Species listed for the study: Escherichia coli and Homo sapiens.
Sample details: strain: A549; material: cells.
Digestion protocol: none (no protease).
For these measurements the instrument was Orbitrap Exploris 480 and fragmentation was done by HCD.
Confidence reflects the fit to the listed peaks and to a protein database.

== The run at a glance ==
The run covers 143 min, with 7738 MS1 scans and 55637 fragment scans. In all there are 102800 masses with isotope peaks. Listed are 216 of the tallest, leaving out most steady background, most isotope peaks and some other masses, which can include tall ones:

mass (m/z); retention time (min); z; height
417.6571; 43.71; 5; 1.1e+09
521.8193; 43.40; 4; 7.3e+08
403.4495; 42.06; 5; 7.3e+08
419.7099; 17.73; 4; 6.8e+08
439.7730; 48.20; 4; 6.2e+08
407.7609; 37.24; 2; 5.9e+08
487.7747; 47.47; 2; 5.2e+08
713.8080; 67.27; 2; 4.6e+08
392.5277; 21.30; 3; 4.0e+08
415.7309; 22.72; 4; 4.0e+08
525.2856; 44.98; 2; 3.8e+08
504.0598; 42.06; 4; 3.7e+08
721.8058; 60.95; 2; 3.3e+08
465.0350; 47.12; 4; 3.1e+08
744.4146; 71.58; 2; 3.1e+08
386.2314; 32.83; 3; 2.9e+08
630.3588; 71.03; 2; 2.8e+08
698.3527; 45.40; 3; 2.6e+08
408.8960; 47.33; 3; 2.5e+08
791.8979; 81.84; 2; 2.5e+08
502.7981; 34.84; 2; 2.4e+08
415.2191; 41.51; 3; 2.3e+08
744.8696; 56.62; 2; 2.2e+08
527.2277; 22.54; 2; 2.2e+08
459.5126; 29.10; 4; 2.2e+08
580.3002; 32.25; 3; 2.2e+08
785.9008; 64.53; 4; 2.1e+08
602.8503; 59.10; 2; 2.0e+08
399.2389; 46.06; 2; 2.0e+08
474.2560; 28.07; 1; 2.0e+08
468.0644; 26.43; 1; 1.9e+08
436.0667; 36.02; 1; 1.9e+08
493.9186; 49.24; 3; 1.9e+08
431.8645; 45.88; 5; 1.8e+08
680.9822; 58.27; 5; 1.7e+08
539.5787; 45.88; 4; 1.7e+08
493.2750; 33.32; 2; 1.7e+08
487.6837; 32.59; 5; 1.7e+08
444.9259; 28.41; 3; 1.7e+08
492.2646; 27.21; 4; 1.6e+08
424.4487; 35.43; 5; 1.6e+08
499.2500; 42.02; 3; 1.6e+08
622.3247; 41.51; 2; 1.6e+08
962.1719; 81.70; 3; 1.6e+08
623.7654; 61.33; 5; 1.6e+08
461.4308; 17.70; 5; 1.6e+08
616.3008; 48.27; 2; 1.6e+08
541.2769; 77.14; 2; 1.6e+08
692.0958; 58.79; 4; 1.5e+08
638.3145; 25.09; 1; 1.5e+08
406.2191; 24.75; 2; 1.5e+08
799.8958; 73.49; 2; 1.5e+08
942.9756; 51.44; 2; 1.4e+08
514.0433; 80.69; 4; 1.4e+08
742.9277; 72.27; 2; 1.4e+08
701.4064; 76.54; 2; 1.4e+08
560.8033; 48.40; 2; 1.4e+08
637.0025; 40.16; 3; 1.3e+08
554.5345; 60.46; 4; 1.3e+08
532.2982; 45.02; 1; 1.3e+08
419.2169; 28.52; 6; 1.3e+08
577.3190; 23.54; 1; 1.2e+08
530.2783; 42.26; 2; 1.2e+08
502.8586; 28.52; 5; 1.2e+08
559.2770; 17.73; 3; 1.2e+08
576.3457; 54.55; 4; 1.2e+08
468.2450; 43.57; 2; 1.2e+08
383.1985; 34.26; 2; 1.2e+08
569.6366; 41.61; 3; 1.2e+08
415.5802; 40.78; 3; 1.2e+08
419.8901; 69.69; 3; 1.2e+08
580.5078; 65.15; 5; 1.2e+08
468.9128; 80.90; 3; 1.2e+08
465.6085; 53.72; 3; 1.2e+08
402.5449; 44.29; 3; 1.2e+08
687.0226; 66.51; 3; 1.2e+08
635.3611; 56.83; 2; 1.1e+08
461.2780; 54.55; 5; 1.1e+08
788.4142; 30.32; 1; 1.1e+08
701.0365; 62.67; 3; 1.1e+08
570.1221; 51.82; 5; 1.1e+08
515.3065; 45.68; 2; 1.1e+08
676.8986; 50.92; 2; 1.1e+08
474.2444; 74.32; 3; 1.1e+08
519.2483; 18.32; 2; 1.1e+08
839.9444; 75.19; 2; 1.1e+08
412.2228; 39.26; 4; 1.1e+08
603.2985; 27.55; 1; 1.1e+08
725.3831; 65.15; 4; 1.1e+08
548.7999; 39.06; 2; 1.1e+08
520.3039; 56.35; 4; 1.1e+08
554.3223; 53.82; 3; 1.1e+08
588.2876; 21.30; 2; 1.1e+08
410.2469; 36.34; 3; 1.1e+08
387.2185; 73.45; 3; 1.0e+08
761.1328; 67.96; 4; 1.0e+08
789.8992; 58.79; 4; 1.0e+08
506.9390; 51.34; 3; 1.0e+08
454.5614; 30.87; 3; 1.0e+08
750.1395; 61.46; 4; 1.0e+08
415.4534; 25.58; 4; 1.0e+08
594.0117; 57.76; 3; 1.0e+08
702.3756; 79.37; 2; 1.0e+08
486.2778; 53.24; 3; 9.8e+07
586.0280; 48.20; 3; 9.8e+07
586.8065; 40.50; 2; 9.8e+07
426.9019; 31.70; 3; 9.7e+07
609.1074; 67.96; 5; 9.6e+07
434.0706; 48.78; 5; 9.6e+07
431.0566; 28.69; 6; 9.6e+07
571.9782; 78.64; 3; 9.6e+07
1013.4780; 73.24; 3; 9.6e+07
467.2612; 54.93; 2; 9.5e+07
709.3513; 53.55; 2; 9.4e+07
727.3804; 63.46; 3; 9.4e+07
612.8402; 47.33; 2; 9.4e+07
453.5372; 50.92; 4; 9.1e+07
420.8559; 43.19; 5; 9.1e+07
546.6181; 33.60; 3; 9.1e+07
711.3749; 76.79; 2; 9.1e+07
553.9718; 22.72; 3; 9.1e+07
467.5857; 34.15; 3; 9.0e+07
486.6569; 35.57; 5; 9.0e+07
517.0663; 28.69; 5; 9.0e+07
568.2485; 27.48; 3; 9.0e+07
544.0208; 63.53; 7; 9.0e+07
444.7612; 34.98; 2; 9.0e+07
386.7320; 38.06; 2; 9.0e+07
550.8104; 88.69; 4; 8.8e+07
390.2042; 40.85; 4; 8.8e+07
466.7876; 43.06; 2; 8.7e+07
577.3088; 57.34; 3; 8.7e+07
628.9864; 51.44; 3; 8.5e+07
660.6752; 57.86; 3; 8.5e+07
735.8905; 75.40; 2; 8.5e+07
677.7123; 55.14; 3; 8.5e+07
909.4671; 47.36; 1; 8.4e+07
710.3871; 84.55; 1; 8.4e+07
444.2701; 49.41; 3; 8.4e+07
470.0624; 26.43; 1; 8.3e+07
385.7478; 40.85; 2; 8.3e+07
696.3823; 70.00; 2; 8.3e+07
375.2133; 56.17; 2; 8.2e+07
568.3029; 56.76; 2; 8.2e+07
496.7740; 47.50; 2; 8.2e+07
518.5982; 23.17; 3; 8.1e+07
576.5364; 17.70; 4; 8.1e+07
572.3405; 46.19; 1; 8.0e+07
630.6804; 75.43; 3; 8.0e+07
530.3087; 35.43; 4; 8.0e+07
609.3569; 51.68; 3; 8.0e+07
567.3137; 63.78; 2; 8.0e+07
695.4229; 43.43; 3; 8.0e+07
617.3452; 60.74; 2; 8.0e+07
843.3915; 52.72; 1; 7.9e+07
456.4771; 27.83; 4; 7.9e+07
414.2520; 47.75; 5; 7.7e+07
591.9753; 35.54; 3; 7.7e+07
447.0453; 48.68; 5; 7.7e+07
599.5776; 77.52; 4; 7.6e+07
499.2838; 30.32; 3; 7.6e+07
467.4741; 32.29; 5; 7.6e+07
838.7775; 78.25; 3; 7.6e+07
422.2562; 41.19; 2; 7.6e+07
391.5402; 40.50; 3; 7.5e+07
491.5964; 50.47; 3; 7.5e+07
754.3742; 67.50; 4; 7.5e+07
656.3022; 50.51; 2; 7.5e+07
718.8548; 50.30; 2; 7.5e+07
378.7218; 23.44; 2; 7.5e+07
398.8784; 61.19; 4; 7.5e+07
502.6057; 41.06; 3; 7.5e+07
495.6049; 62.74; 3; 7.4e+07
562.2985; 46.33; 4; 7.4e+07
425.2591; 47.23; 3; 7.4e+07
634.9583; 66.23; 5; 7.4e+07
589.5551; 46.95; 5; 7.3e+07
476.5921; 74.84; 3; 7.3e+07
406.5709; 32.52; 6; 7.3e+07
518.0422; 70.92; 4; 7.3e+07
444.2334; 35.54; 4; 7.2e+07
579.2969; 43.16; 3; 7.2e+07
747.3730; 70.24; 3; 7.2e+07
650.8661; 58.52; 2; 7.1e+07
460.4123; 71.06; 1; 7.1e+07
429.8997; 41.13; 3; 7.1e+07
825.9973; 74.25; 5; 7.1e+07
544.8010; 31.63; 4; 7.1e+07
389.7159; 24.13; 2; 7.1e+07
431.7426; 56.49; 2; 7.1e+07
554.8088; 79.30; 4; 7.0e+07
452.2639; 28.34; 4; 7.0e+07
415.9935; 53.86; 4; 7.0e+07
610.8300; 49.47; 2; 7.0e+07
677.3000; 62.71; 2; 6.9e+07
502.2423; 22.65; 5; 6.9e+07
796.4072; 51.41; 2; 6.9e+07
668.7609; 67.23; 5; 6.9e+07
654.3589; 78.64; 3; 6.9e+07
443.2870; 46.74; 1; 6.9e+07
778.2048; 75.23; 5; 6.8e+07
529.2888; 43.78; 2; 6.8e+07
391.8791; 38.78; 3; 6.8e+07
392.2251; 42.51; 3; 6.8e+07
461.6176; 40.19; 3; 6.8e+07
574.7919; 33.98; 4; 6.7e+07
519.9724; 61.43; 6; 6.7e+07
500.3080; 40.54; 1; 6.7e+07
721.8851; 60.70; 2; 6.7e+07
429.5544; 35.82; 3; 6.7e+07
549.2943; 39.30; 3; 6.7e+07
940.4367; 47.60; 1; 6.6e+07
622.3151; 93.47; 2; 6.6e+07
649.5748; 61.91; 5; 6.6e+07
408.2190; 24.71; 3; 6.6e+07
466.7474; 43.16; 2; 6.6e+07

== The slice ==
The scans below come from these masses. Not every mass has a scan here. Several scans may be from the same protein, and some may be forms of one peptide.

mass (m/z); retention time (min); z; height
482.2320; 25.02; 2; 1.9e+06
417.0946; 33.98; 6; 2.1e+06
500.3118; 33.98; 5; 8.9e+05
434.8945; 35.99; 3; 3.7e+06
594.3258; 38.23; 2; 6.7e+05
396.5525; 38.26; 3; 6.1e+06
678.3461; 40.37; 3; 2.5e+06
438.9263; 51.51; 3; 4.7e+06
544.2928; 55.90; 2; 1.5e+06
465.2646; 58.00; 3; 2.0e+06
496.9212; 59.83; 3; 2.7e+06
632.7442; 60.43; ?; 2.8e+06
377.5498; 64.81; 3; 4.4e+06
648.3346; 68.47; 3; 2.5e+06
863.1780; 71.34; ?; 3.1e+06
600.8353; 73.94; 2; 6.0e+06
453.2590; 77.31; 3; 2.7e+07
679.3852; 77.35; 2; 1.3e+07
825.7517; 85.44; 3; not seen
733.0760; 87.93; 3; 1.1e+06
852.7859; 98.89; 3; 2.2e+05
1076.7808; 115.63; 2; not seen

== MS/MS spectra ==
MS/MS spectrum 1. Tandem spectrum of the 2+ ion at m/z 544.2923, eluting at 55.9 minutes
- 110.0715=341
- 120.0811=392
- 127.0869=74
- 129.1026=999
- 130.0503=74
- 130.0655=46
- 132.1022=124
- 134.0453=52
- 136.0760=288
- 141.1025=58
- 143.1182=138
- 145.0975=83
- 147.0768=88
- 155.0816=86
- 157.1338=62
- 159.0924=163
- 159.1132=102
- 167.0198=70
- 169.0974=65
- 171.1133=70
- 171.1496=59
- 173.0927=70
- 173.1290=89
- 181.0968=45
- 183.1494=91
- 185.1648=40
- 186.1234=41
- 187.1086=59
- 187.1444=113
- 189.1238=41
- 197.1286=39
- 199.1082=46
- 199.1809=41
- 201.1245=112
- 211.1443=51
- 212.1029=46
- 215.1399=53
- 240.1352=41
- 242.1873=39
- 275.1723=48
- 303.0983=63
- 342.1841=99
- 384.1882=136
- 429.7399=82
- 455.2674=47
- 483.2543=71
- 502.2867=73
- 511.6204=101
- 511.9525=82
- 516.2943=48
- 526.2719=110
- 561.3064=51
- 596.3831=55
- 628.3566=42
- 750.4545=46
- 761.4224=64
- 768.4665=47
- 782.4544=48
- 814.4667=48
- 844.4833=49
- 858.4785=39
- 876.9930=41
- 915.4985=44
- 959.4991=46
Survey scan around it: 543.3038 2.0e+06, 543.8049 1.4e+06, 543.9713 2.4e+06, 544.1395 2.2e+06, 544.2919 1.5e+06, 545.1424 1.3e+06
Putative peptide: ATGPSIKIWD (fairly confident, 90%)
Annotated peaks:
134.0453	y1
145.0975	a2
155.0816	b2-H2O
159.0924	W immonium
173.0927	b2
212.1029	b3-H2O
429.7399	y7^2+
561.3064	y4
750.4545	b8-H2O
761.4224	y6
768.4665	b8
858.4785	y7
915.4985	y8

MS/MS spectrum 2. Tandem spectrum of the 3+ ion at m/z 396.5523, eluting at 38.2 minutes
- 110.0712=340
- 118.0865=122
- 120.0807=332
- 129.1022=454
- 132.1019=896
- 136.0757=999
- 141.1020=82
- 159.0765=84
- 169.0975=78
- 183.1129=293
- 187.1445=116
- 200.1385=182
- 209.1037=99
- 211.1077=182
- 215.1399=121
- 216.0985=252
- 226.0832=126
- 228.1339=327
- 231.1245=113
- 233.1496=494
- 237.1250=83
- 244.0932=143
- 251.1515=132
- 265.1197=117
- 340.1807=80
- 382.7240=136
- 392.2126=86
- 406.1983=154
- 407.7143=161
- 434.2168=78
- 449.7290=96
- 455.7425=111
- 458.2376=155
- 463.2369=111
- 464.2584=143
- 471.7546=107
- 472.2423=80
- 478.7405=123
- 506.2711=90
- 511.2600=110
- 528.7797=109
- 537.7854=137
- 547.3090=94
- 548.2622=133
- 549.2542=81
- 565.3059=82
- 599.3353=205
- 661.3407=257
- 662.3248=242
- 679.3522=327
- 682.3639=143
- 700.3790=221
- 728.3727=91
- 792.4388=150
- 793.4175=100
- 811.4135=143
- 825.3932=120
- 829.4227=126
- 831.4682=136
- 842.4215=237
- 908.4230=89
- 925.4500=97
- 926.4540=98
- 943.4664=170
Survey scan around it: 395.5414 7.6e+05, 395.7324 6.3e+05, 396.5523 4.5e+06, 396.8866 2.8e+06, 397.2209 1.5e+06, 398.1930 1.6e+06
Putative peptide: LNEGKHLYTL (confident, 99%)
Annotated peaks:
110.0712	H immonium
132.1019	y1
136.0757	Y immonium
200.1385	a2
211.1077	b2-NH3
215.1399	y2-H2O
216.0985	int(NE-CO)
226.0832	int(NE-H2O)
228.1339	b2
233.1496	y2
237.1250	int(YT-CO)
244.0932	int(NE)
251.1515	int(HL)
265.1197	int(YT)
340.1807	b6^2+
471.7546	y8-H2O^2+
472.2423	y8-NH3^2+
528.7797	b9^2+
537.7854	y9^2+
661.3407	b6-H2O
662.3248	b6-NH3
679.3522	b6
792.4388	b7
831.4682	y7

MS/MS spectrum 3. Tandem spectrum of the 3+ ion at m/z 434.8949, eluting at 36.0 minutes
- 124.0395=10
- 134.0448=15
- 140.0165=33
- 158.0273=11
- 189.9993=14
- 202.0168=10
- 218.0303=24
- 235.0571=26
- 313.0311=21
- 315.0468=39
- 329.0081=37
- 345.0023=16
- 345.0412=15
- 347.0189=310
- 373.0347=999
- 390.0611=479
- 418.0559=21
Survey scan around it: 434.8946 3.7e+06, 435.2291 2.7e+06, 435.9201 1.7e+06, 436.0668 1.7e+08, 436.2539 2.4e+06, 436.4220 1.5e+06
Putative peptide: LNEGKHLYTLD (tentative, 60%)
Annotated peaks:
134.0448	y1

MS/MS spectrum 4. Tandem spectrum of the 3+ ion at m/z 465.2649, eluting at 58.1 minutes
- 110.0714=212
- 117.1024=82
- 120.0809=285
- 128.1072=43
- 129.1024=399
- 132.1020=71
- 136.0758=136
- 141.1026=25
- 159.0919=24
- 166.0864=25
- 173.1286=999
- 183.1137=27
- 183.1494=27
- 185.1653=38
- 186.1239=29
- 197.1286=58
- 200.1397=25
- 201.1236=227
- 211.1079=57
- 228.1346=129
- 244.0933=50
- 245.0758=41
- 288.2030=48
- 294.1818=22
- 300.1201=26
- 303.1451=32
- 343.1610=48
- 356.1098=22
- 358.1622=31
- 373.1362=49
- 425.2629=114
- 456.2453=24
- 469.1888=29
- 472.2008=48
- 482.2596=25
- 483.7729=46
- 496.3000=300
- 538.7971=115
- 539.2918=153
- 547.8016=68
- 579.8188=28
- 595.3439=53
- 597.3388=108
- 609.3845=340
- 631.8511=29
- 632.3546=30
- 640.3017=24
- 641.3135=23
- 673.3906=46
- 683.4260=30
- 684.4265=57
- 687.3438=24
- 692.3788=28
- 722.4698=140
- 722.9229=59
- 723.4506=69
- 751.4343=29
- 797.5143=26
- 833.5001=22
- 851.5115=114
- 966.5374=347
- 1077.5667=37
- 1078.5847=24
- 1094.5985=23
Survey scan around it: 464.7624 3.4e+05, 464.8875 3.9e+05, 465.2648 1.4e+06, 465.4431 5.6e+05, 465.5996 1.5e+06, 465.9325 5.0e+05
Putative peptide: SIVQDEILAHRL (confident, 99%)
Annotated peaks:
110.0714	H immonium
132.1020	y1
173.1286	a2
183.1137	b2-H2O
200.1397	int(VQ-CO)
201.1236	b2
228.1346	int(VQ)
244.0933	int(QD)
245.0758	int(DE)
288.2030	y2
343.1610	int(VQD)
358.1622	int(DEI)
373.1362	int(QDE)
425.2629	y3
456.2453	int(IVQD)
483.7729	y8^2+
496.3000	y4
538.7971	y9-H2O^2+
539.2918	y9-NH3^2+
547.8016	y9^2+
597.3388	y10^2+
609.3845	y5
631.8511	b11^2+
632.3546	b11^2+ isotope
722.4698	y6
833.5001	y7-H2O
851.5115	y7
966.5374	y8
1077.5667	y9-NH3
1094.5985	y9

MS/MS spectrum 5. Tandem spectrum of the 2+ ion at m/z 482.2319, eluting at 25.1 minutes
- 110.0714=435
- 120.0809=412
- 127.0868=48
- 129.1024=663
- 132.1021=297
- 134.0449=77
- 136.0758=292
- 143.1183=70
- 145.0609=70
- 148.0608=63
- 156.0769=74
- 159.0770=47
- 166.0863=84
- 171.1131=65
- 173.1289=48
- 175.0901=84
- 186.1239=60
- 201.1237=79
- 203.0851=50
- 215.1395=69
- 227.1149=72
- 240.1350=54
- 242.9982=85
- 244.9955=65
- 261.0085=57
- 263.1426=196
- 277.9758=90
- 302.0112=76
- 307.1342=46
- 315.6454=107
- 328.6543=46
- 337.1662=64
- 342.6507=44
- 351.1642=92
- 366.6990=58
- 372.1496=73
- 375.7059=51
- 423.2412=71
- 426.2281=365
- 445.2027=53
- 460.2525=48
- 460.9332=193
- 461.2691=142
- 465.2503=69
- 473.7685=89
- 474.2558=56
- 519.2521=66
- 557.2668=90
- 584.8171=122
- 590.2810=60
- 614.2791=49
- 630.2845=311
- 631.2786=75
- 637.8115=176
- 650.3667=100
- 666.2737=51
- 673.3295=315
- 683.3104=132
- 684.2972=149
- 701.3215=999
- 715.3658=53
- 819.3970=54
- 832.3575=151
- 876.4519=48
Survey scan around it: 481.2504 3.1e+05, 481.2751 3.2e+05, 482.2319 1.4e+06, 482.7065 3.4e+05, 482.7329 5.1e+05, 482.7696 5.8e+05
Putative peptide: SGGKDGQAML (confident, 99%)
Annotated peaks:
132.1021	y1
145.0609	b2
263.1426	y2
307.1342	b7-NH3^2+
315.6454	b7^2+
342.6507	b8-NH3^2+
351.1642	b8^2+
372.1496	int(DGQA)
445.2027	b5
630.2845	b7
673.3295	a8
683.3104	b8-H2O
684.2972	b8-NH3
701.3215	b8
819.3970	y8
832.3575	b9

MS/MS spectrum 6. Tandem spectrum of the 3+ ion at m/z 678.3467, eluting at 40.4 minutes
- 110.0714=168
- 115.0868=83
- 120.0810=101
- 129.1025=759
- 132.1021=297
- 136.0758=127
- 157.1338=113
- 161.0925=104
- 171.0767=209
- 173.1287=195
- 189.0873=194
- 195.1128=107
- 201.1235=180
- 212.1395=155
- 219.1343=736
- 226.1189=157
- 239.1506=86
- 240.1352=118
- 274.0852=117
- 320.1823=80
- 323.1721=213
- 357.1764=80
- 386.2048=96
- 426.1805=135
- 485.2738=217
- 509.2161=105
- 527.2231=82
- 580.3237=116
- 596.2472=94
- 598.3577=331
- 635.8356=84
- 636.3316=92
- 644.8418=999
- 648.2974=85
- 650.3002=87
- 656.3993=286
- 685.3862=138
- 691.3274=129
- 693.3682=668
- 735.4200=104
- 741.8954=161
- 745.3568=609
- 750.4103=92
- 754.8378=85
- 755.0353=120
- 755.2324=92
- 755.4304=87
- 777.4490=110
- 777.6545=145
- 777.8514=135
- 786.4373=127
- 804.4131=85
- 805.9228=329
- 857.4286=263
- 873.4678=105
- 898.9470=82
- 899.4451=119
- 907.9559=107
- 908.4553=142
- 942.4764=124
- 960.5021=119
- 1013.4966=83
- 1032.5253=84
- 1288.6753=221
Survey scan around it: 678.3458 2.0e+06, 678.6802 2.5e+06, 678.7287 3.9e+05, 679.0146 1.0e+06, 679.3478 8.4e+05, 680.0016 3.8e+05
Putative peptide: KQEVISTSSKAEPPQCTSL (confident, 99%)
Annotated peaks:
120.0810	b2-H2O^2+
132.1021	y1
161.0925	int(ST-CO)
171.0767	int(ST-H2O)
189.0873	int(ST)
195.1128	int(PP)
201.1235	y2-H2O
219.1343	y2
226.1189	int(PQ)
239.1506	b2-H2O
240.1352	b2-NH3
320.1823	y3
323.1721	int(PPQ)
357.1764	int(QEV)
386.2048	b3
426.1805	int(PPQC)
485.2738	b4
580.3237	b11^2+
598.3577	b5
635.8356	b12-H2O^2+
636.3316	b12-NH3^2+
644.8418	b12^2+
648.2974	y6
685.3862	b6
693.3682	b13^2+
741.8954	b14^2+
745.3568	y7
786.4373	b7
805.9228	b15^2+
857.4286	b16^2+
873.4678	b8
898.9470	b17-H2O^2+
899.4451	b17-NH3^2+
907.9559	b17^2+
908.4553	b17^2+ isotope
960.5021	b9
1288.6753	b12

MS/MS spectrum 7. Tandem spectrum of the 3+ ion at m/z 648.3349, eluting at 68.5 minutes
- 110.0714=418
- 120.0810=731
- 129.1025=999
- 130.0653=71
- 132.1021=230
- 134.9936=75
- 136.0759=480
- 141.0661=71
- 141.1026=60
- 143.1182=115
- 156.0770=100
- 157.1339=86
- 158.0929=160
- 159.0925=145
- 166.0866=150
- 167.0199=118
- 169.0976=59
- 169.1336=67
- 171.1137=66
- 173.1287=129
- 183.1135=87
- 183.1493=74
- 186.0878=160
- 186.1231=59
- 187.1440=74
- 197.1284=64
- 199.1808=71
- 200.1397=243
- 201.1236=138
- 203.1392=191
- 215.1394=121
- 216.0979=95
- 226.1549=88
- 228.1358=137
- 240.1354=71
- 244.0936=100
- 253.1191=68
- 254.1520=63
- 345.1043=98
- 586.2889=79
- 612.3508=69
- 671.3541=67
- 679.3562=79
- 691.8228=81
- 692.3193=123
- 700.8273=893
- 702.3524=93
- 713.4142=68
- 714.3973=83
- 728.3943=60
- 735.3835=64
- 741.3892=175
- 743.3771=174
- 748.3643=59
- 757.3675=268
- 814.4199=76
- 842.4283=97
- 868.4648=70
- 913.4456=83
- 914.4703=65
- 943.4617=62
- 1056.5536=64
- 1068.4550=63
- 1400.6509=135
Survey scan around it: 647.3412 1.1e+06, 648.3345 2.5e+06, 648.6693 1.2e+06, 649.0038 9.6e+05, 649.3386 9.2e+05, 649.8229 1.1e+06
Putative peptide: NEGKHLYTLDGGDIINAL (confident, 99%)
Annotated peaks:
110.0714	H immonium
132.1021	y1
136.0759	Y immonium
203.1392	y2
216.0979	a2
244.0936	b2
345.1043	int(DGGD)
586.2889	b10^2+
679.3562	b6
691.8228	b13-H2O^2+
692.3193	b13-NH3^2+
700.8273	b13^2+
748.3643	b14-H2O^2+
757.3675	b14^2+
814.4199	a7
842.4283	b7
943.4617	b8
1056.5536	b9
1400.6509	b13

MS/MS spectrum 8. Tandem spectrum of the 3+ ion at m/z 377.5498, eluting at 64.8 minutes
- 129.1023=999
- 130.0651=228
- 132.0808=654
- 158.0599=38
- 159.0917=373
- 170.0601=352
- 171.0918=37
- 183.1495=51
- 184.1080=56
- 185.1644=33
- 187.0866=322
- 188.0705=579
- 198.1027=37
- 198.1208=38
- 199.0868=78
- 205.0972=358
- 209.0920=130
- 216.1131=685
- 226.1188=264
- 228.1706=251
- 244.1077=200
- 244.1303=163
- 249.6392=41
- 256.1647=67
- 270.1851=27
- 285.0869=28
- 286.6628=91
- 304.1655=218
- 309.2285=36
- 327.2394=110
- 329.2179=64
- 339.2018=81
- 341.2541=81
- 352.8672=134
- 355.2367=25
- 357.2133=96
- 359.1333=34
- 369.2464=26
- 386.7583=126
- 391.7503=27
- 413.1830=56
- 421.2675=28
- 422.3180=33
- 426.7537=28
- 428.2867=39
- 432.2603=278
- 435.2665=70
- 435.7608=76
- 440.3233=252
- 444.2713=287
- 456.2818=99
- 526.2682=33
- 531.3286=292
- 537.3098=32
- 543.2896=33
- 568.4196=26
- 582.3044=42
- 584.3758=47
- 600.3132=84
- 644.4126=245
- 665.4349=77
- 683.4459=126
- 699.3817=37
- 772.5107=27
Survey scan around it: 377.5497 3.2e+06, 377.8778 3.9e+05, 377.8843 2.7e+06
Putative peptide: GWDKLVKVW (confident, 99%)
Annotated peaks:
159.0917	W immonium
187.0866	y1-H2O
205.0972	y1
216.1131	a2
244.1077	b2
304.1655	y2
327.2394	int(VKV)
341.2541	int(KLV)
357.2133	int(DKL)
359.1333	b3
386.7583	y6^2+
432.2603	y3
435.2665	y7-H2O^2+
435.7608	y7-NH3^2+
440.3233	int(LVKV)
444.2713	y7^2+
456.2818	int(DKLV)
531.3286	y4
537.3098	y8^2+
543.2896	int(WDKL)
582.3044	b5-H2O
600.3132	b5
644.4126	y5
699.3817	b6
772.5107	y6

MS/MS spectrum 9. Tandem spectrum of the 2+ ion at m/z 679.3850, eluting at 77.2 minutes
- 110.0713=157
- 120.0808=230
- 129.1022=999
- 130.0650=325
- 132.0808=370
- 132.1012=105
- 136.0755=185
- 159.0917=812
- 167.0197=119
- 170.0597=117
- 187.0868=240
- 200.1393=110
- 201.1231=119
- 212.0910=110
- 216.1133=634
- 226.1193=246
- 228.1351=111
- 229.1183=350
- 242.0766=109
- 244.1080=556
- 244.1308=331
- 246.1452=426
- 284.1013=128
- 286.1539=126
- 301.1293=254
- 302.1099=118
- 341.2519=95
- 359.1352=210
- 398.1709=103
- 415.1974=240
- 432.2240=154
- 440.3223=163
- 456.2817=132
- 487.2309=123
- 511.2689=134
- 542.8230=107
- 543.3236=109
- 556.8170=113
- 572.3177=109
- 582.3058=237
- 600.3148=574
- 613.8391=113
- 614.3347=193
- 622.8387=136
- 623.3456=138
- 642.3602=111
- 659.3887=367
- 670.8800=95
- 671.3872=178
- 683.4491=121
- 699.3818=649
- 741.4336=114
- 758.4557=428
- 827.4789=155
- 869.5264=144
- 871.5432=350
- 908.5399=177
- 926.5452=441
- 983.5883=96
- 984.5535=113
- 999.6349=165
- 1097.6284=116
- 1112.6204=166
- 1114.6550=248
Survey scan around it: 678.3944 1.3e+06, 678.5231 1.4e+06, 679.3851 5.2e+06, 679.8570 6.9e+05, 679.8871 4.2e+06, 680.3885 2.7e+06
Against scan 8, this peptide measures about 227.13 Da heavier. The peaks in common include scan 8's b2, b3, b5 and b6. Shifted by that mass: that scan's y1 to 432.2240 (y3 here), y3 to 659.3887 (y5 here), y4 to 758.4557 (y6 here), y5 to 871.5432 (y7 here), y6 to 999.6349 (y8 here).
Putative peptide: GWDKLVKVWNL (confident, 99%)
Annotated peaks:
132.1012	y1
159.0917	W immonium
216.1133	a2
228.1351	y2-H2O
229.1183	y2-NH3
244.1080	b2
244.1308	int(DK)
246.1452	y2
286.1539	int(VW)
301.1293	int(WN)
341.2519	int(KLV)
359.1352	b3
415.1974	y3-NH3
432.2240	y3
440.3223	int(LVKV)
456.2817	int(DKLV)
487.2309	b4
556.8170	b9^2+
572.3177	a5
582.3058	b5-H2O
600.3148	b5
613.8391	b10^2+
642.3602	y5-NH3
659.3887	y5
671.3872	a6
699.3818	b6
741.4336	y6-NH3
758.4557	y6
827.4789	b7
871.5432	y7
908.5399	b8-H2O
926.5452	b8
999.6349	y8
1097.6284	y9-NH3
1112.6204	b9
1114.6550	y9

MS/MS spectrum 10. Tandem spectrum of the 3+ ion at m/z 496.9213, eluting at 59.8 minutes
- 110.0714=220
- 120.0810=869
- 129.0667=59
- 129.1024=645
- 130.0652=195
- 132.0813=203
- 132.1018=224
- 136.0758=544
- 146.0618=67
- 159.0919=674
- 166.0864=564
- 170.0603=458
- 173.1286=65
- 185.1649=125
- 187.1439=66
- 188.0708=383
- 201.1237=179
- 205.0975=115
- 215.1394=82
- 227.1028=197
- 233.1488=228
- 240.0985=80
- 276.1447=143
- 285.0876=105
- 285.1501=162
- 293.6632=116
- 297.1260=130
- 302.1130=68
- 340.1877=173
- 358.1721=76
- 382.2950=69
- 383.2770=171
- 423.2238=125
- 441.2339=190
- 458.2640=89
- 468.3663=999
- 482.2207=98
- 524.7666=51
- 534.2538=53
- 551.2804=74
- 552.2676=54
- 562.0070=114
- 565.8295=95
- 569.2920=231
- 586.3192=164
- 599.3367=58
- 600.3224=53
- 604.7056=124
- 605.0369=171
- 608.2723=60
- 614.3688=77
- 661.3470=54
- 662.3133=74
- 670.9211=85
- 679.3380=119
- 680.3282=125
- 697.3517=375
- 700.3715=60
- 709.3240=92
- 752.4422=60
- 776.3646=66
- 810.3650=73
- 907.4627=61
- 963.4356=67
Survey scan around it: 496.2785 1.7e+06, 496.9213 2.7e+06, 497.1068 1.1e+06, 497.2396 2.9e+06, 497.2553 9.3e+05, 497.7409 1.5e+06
Relative to scan 2, the neutral mass is about 301.11 Da heavier. The peaks in common include scan 2's y1 and y2. Shifted by that mass, divided by the ion's charge: that scan's b9^2+ to 679.3380 (b11^2+ here).
Putative peptide: WDLNEGKHLYTL (fairly confident, 90%)
Annotated peaks:
110.0714	H immonium
132.1018	y1
136.0758	Y immonium
159.0919	W immonium
215.1394	y2-H2O
233.1488	y2
302.1130	b2
482.2207	b8-NH3^2+
679.3380	b11^2+
963.4356	b8-NH3

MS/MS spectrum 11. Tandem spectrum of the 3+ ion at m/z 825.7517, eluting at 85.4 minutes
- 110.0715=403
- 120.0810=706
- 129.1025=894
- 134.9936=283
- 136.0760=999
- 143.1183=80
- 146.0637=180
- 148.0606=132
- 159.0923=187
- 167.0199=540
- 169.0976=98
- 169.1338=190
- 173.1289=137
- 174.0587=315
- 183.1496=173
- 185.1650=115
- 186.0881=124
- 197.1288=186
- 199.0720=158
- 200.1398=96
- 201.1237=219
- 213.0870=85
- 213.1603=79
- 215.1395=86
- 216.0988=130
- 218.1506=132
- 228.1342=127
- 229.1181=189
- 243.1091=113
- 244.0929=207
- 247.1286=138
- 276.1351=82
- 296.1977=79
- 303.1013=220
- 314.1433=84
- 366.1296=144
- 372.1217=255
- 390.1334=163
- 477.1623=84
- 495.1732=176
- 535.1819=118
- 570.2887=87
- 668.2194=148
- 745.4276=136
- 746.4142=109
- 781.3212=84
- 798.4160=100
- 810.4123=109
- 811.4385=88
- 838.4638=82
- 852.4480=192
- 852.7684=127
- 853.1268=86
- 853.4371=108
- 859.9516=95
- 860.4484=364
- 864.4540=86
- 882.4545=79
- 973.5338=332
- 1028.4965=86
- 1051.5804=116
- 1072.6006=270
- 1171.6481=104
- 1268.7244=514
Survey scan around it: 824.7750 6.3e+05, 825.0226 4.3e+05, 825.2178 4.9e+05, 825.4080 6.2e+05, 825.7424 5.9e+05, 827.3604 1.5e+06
Putative peptide: [+42.0106]-MESYDIIANQPVVIDNGSGVIKA (confident, 99%)
Annotated peaks:
136.0760	Y immonium
146.0637	a1
174.0587	b1
200.1398	y2-H2O
201.1237	y2-NH3
218.1506	y2
296.1977	int(PVV)
303.1013	b2
366.1296	int(SYD)
372.1217	b3-H2O
390.1334	b3
495.1732	int(ESYD)
535.1819	b4-H2O
668.2194	b5
745.4276	y8
860.4484	y9
973.5338	y10
1072.6006	y11
1268.7244	y13

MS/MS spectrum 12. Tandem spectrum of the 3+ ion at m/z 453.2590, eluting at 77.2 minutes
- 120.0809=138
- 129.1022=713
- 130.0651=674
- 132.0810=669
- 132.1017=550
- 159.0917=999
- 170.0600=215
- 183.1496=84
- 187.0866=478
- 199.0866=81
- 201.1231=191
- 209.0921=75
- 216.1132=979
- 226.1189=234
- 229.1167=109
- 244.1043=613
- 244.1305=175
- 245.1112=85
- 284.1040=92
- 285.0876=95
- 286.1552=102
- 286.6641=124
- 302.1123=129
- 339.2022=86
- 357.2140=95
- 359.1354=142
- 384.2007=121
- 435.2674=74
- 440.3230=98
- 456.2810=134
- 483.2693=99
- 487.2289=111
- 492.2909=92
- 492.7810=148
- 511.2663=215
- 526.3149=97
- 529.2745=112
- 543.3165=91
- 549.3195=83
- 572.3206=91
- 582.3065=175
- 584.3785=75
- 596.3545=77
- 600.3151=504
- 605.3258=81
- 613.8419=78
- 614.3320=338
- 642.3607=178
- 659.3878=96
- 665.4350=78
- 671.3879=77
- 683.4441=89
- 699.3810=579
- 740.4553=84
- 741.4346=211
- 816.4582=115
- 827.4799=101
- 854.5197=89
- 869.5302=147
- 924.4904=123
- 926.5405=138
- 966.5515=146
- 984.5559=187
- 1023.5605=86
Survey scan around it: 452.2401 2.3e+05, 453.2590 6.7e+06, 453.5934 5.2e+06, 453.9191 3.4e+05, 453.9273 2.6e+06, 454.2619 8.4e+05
Same neutral mass as scan 9, at another charge and at about the same time. Recurring here: scan 9's b4, b5, b6, b7, b8, b10^2+, y1 and y5.
Putative peptide: GWDKLVKVWNL (confident, 99%)
Annotated peaks:
132.1017	y1
159.0917	W immonium
216.1132	a2
229.1167	y2-NH3
244.1043	b2
244.1305	int(DK)
286.1552	int(VW)
302.1123	int(WD)
357.2140	int(DKL)
359.1354	b3
440.3230	int(LVKV)
456.2810	int(DKLV)
487.2289	b4
549.3195	y9-NH3^2+
572.3206	a5
582.3065	b5-H2O
600.3151	b5
605.3258	b10-NH3^2+
613.8419	b10^2+
642.3607	y5-NH3
659.3878	y5
671.3879	a6
699.3810	b6
741.4346	y6-NH3
827.4799	b7
854.5197	y7-NH3
926.5405	b8

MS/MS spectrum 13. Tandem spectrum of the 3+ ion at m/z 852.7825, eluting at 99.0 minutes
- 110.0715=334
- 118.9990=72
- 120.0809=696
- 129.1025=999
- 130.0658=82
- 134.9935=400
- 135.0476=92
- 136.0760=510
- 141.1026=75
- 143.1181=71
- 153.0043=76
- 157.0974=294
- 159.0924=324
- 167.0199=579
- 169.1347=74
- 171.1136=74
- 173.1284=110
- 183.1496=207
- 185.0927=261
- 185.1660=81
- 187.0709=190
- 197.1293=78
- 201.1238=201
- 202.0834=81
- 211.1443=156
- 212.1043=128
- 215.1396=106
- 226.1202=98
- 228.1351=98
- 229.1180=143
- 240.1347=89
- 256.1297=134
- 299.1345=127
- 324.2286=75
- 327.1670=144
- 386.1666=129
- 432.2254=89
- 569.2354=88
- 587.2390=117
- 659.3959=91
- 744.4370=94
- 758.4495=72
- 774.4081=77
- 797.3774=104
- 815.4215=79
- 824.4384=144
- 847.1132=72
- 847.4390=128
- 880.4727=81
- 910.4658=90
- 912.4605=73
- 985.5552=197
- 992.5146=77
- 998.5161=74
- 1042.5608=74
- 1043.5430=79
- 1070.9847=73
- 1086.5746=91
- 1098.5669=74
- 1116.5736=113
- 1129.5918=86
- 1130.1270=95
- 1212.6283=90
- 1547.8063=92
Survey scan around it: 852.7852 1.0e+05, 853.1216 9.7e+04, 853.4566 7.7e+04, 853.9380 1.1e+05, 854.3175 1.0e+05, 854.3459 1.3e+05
Compared with scan 9, the neutral mass is about 1198.57 Da heavier. The peaks in common include scan 9's y3, y5 and y6.
Putative peptide: SPNSSNPIIVSCGWDKLVKVWNL (confident, 99%)
Annotated peaks:
157.0974	a2
159.0924	W immonium
185.0927	b2
228.1351	y2-H2O
229.1180	y2-NH3
299.1345	b3
324.2286	int(PII)
386.1666	b4
432.2254	y3
569.2354	b6-H2O
587.2390	b6
659.3959	y5
758.4495	y6
774.4081	y13^2+
797.3774	b8
815.4215	y14-NH3^2+
847.1132	parent-NH3^3+
880.4727	y15^2+
910.4658	b9
985.5552	y17^2+
992.5146	b10-NH3
1042.5608	y18^2+
1129.5918	y20^2+
1547.8063	y13

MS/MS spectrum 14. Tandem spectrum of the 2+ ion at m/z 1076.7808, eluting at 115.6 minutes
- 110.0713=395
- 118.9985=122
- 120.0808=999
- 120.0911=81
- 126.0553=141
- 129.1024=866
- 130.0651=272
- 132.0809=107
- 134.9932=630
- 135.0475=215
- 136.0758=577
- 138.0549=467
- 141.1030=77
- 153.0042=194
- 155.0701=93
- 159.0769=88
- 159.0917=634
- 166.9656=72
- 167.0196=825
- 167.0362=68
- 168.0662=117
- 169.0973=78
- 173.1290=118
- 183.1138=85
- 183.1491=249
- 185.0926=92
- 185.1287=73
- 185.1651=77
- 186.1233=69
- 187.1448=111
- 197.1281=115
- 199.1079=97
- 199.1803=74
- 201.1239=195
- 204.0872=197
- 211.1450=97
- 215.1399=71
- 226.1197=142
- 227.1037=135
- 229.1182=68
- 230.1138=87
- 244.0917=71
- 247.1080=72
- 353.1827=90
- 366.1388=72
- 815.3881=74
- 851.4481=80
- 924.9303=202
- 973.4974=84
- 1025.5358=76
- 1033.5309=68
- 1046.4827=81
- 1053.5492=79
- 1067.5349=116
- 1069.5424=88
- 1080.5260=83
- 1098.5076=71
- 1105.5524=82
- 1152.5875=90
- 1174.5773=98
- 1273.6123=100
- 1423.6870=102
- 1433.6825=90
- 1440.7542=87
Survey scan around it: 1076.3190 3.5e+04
Putative peptide: unidentified

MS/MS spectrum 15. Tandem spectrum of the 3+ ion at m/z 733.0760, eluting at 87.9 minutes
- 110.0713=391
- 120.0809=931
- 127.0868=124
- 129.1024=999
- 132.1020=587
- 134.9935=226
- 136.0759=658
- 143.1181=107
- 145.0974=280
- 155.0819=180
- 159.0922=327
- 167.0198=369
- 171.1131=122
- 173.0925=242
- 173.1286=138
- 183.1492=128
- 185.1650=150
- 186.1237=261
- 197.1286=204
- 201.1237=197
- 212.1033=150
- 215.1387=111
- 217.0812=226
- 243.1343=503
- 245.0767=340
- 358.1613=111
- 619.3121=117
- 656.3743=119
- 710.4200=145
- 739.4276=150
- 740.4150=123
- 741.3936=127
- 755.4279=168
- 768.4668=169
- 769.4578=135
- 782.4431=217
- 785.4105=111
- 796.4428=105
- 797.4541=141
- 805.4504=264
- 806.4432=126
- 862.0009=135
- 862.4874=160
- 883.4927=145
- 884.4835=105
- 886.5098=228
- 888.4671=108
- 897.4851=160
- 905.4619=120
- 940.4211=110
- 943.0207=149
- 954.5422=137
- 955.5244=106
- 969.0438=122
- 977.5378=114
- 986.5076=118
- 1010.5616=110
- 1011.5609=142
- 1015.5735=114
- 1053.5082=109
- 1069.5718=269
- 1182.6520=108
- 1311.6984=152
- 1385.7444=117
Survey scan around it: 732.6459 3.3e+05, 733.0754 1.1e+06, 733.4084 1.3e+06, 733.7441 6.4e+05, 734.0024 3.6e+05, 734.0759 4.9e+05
Putative peptide: ATGPSIKIWDLEGKIIVDEL (confident, 99%)
Annotated peaks:
132.1020	y1
145.0974	a2
155.0819	b2-H2O
159.0922	W immonium
173.0925	b2
212.1033	b3-H2O
243.1343	y2-H2O
358.1613	y3-H2O
768.4668	b8
796.4428	b15-H2O^2+
805.4504	b15^2+
862.0009	b16^2+
954.5422	b9
969.0438	b18^2+
1015.5735	y9
1069.5718	b10
1182.6520	b11
1311.6984	b12

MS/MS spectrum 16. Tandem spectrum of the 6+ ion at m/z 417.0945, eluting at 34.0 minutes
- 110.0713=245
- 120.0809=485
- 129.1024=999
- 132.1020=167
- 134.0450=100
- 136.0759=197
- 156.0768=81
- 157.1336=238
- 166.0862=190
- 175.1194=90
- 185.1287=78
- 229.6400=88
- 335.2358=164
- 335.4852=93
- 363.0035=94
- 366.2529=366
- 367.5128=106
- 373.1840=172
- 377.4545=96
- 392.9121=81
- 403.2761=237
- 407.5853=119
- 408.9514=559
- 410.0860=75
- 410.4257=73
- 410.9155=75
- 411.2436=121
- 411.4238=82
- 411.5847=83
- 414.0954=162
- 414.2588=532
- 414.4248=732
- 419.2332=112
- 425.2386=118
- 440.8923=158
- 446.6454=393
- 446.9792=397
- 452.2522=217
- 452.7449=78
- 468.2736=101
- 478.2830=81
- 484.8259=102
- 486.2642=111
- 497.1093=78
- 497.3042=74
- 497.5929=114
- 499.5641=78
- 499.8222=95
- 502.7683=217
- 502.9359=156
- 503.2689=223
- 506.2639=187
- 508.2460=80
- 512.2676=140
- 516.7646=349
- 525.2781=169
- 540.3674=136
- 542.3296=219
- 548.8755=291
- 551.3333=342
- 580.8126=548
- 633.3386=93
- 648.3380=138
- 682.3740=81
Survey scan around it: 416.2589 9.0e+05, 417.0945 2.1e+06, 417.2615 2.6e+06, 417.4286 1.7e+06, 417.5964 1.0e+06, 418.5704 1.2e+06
Putative peptide: SREIFRNEKLKKVVRLARVR (confident, 99%)
Annotated peaks:
120.0809	F immonium
175.1194	y1
366.2529	y9^3+
373.1840	b3
408.9514	y10^3+
414.0954	parent-H2O^6+
414.2588	parent-NH3^6+
414.4248	parent-NH3^6+ isotope
425.2386	b10^3+
446.6454	y11^3+
446.9792	y11^3+ isotope
484.8259	y8^2+
486.2642	b4
516.7646	b8^2+
540.3674	y9-NH3^2+
548.8755	y9^2+
580.8126	b9^2+
633.3386	b5

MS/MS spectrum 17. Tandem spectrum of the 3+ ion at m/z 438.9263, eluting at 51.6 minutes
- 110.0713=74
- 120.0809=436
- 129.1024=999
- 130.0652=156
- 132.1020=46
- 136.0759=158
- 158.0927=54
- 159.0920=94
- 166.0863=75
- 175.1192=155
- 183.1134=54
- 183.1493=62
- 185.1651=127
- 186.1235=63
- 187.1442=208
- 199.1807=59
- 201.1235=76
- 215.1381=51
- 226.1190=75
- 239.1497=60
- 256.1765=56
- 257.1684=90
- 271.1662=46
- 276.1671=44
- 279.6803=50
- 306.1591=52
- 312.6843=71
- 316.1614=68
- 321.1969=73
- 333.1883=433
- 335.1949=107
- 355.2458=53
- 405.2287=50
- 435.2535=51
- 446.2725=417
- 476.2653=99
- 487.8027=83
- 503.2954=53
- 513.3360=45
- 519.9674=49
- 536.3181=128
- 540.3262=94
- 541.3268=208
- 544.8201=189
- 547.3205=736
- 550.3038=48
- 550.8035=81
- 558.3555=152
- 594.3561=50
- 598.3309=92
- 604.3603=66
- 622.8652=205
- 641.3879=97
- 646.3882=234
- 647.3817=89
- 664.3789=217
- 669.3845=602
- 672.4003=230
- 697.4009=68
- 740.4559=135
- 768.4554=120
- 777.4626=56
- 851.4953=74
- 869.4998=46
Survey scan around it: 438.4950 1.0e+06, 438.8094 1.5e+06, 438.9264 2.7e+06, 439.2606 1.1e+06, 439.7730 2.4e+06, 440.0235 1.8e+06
Putative peptide: VRVWQVTIGTR (confident, 99%)
Annotated peaks:
120.0809	b2-NH3^2+
158.0927	y1-NH3
159.0920	W immonium
175.1192	y1
183.1134	int(VT-H2O)
187.1442	int(TI-CO)
201.1235	int(VT)
215.1381	int(TI)
239.1497	b2-NH3
256.1765	b2
271.1662	b4^2+
276.1671	y2
316.1614	y3-NH3
333.1883	y3
335.1949	b5^2+
355.2458	b3
435.2535	b7^2+
446.2725	y4
541.3268	b4
547.3205	y5
641.3879	a5
646.3882	y6
669.3845	b5
740.4559	a6
768.4554	b6
851.4953	b7-H2O
869.4998	b7

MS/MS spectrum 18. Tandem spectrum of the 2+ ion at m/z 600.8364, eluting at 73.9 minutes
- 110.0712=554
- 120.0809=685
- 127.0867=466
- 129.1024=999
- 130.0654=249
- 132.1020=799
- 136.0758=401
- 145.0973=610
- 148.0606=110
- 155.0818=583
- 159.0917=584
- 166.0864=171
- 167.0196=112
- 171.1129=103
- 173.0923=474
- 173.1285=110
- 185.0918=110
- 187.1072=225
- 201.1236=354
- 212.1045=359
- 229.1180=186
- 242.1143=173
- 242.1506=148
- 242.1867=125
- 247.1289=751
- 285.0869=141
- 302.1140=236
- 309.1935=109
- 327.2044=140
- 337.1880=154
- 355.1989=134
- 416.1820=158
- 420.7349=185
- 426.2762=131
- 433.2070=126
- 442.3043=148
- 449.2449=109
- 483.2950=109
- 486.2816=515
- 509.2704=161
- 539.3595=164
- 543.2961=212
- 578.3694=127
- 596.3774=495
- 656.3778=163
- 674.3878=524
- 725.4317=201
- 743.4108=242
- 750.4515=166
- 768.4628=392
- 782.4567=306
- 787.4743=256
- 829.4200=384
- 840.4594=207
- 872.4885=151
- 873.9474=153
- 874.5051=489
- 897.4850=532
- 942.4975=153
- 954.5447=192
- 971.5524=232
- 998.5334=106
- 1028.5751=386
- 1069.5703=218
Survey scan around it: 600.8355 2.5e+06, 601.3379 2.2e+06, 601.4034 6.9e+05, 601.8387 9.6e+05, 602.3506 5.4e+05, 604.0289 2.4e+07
Against scan 1, the neutral mass is about 113.09 Da heavier. Recurring here: that scan's b2 and b8. Moved by the same mass, divided by the ion's charge: that scan's y1 to 247.1289 (y2 here), y4 to 674.3878 (y5 here), y6 to 874.5051 (y7 here), y7 to 971.5524 (y8 here), y7^2+ to 486.2816 (y8^2+ here).
Putative peptide: ATGPSIKIWDL (confident, 99%)
Annotated peaks:
132.1020	y1
145.0973	a2
155.0818	b2-H2O
159.0917	W immonium
173.0923	b2
173.1285	int(SI-CO)
185.0918	int(PS)
201.1236	int(SI)
212.1045	b3-H2O
229.1180	y2-H2O
242.1143	int(GPS)
242.1867	int(IK)
247.1289	y2
302.1140	int(WD)
355.1989	int(GPSI)
433.2070	y3
442.3043	int(SIKI)
486.2816	y8^2+
509.2704	b6-H2O
539.3595	int(PSIKI)
543.2961	int(KIWD)
656.3778	y5-H2O
674.3878	y5
725.4317	int(PSIKIW)
750.4515	b8-H2O
768.4628	b8
787.4743	y6
874.5051	y7
954.5447	b9
971.5524	y8
1028.5751	y9
1069.5703	b10

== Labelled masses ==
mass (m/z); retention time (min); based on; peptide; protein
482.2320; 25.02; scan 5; SGGKDGQAML; RACK1
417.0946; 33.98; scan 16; SREIFRNEKLKKVVRLARVR; POLR1C
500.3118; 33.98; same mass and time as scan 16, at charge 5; SREIFRNEKLKKVVRLARVR; POLR1C
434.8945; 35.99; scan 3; LNEGKHLYTLD (uncertain); RACK1, if the peptide is right
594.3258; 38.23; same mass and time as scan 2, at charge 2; LNEGKHLYTL; RACK1
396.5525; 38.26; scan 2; LNEGKHLYTL; RACK1
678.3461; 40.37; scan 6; KQEVISTSSKAEPPQCTSL; RACK1
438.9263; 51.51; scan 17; VRVWQVTIGTR; RACK1
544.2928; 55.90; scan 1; ATGPSIKIWD; RACK1
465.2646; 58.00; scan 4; SIVQDEILAHRL; POLR1C
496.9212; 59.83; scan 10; WDLNEGKHLYTL; RACK1
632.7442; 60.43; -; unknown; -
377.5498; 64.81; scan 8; GWDKLVKVW; RACK1
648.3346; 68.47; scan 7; NEGKHLYTLDGGDIINAL; RACK1
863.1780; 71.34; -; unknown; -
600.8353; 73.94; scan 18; ATGPSIKIWDL; RACK1
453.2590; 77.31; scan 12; GWDKLVKVWNL; RACK1
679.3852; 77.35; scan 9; GWDKLVKVWNL; RACK1
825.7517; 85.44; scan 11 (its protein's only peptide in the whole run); [+42.0106]-MESYDIIANQPVVIDNGSGVIKA; ACTR1B (rests on one peptide)
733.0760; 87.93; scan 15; ATGPSIKIWDLEGKIIVDEL; RACK1
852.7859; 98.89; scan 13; SPNSSNPIIVSCGWDKLVKVWNL; RACK1
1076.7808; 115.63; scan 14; unknown; -

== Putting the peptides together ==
- Scans 1, 2, 5, 6, 7, 8, 9, 10, 12, 13, 15, 17 and 18: 12 peptides of Small ribosomal subunit protein RACK1 (RACK1, P63244). These scans cover residues 157-179, 209-239, 251-289 and 307-317 of its 317 residues. Scan 3 may belong here too.
- Scans 4 and 16: 2 peptides of DNA-directed RNA polymerases I and III subunit RPAC1 (POLR1C, O15160). These scans cover residues 99-110 and 284-303 of its 346 residues.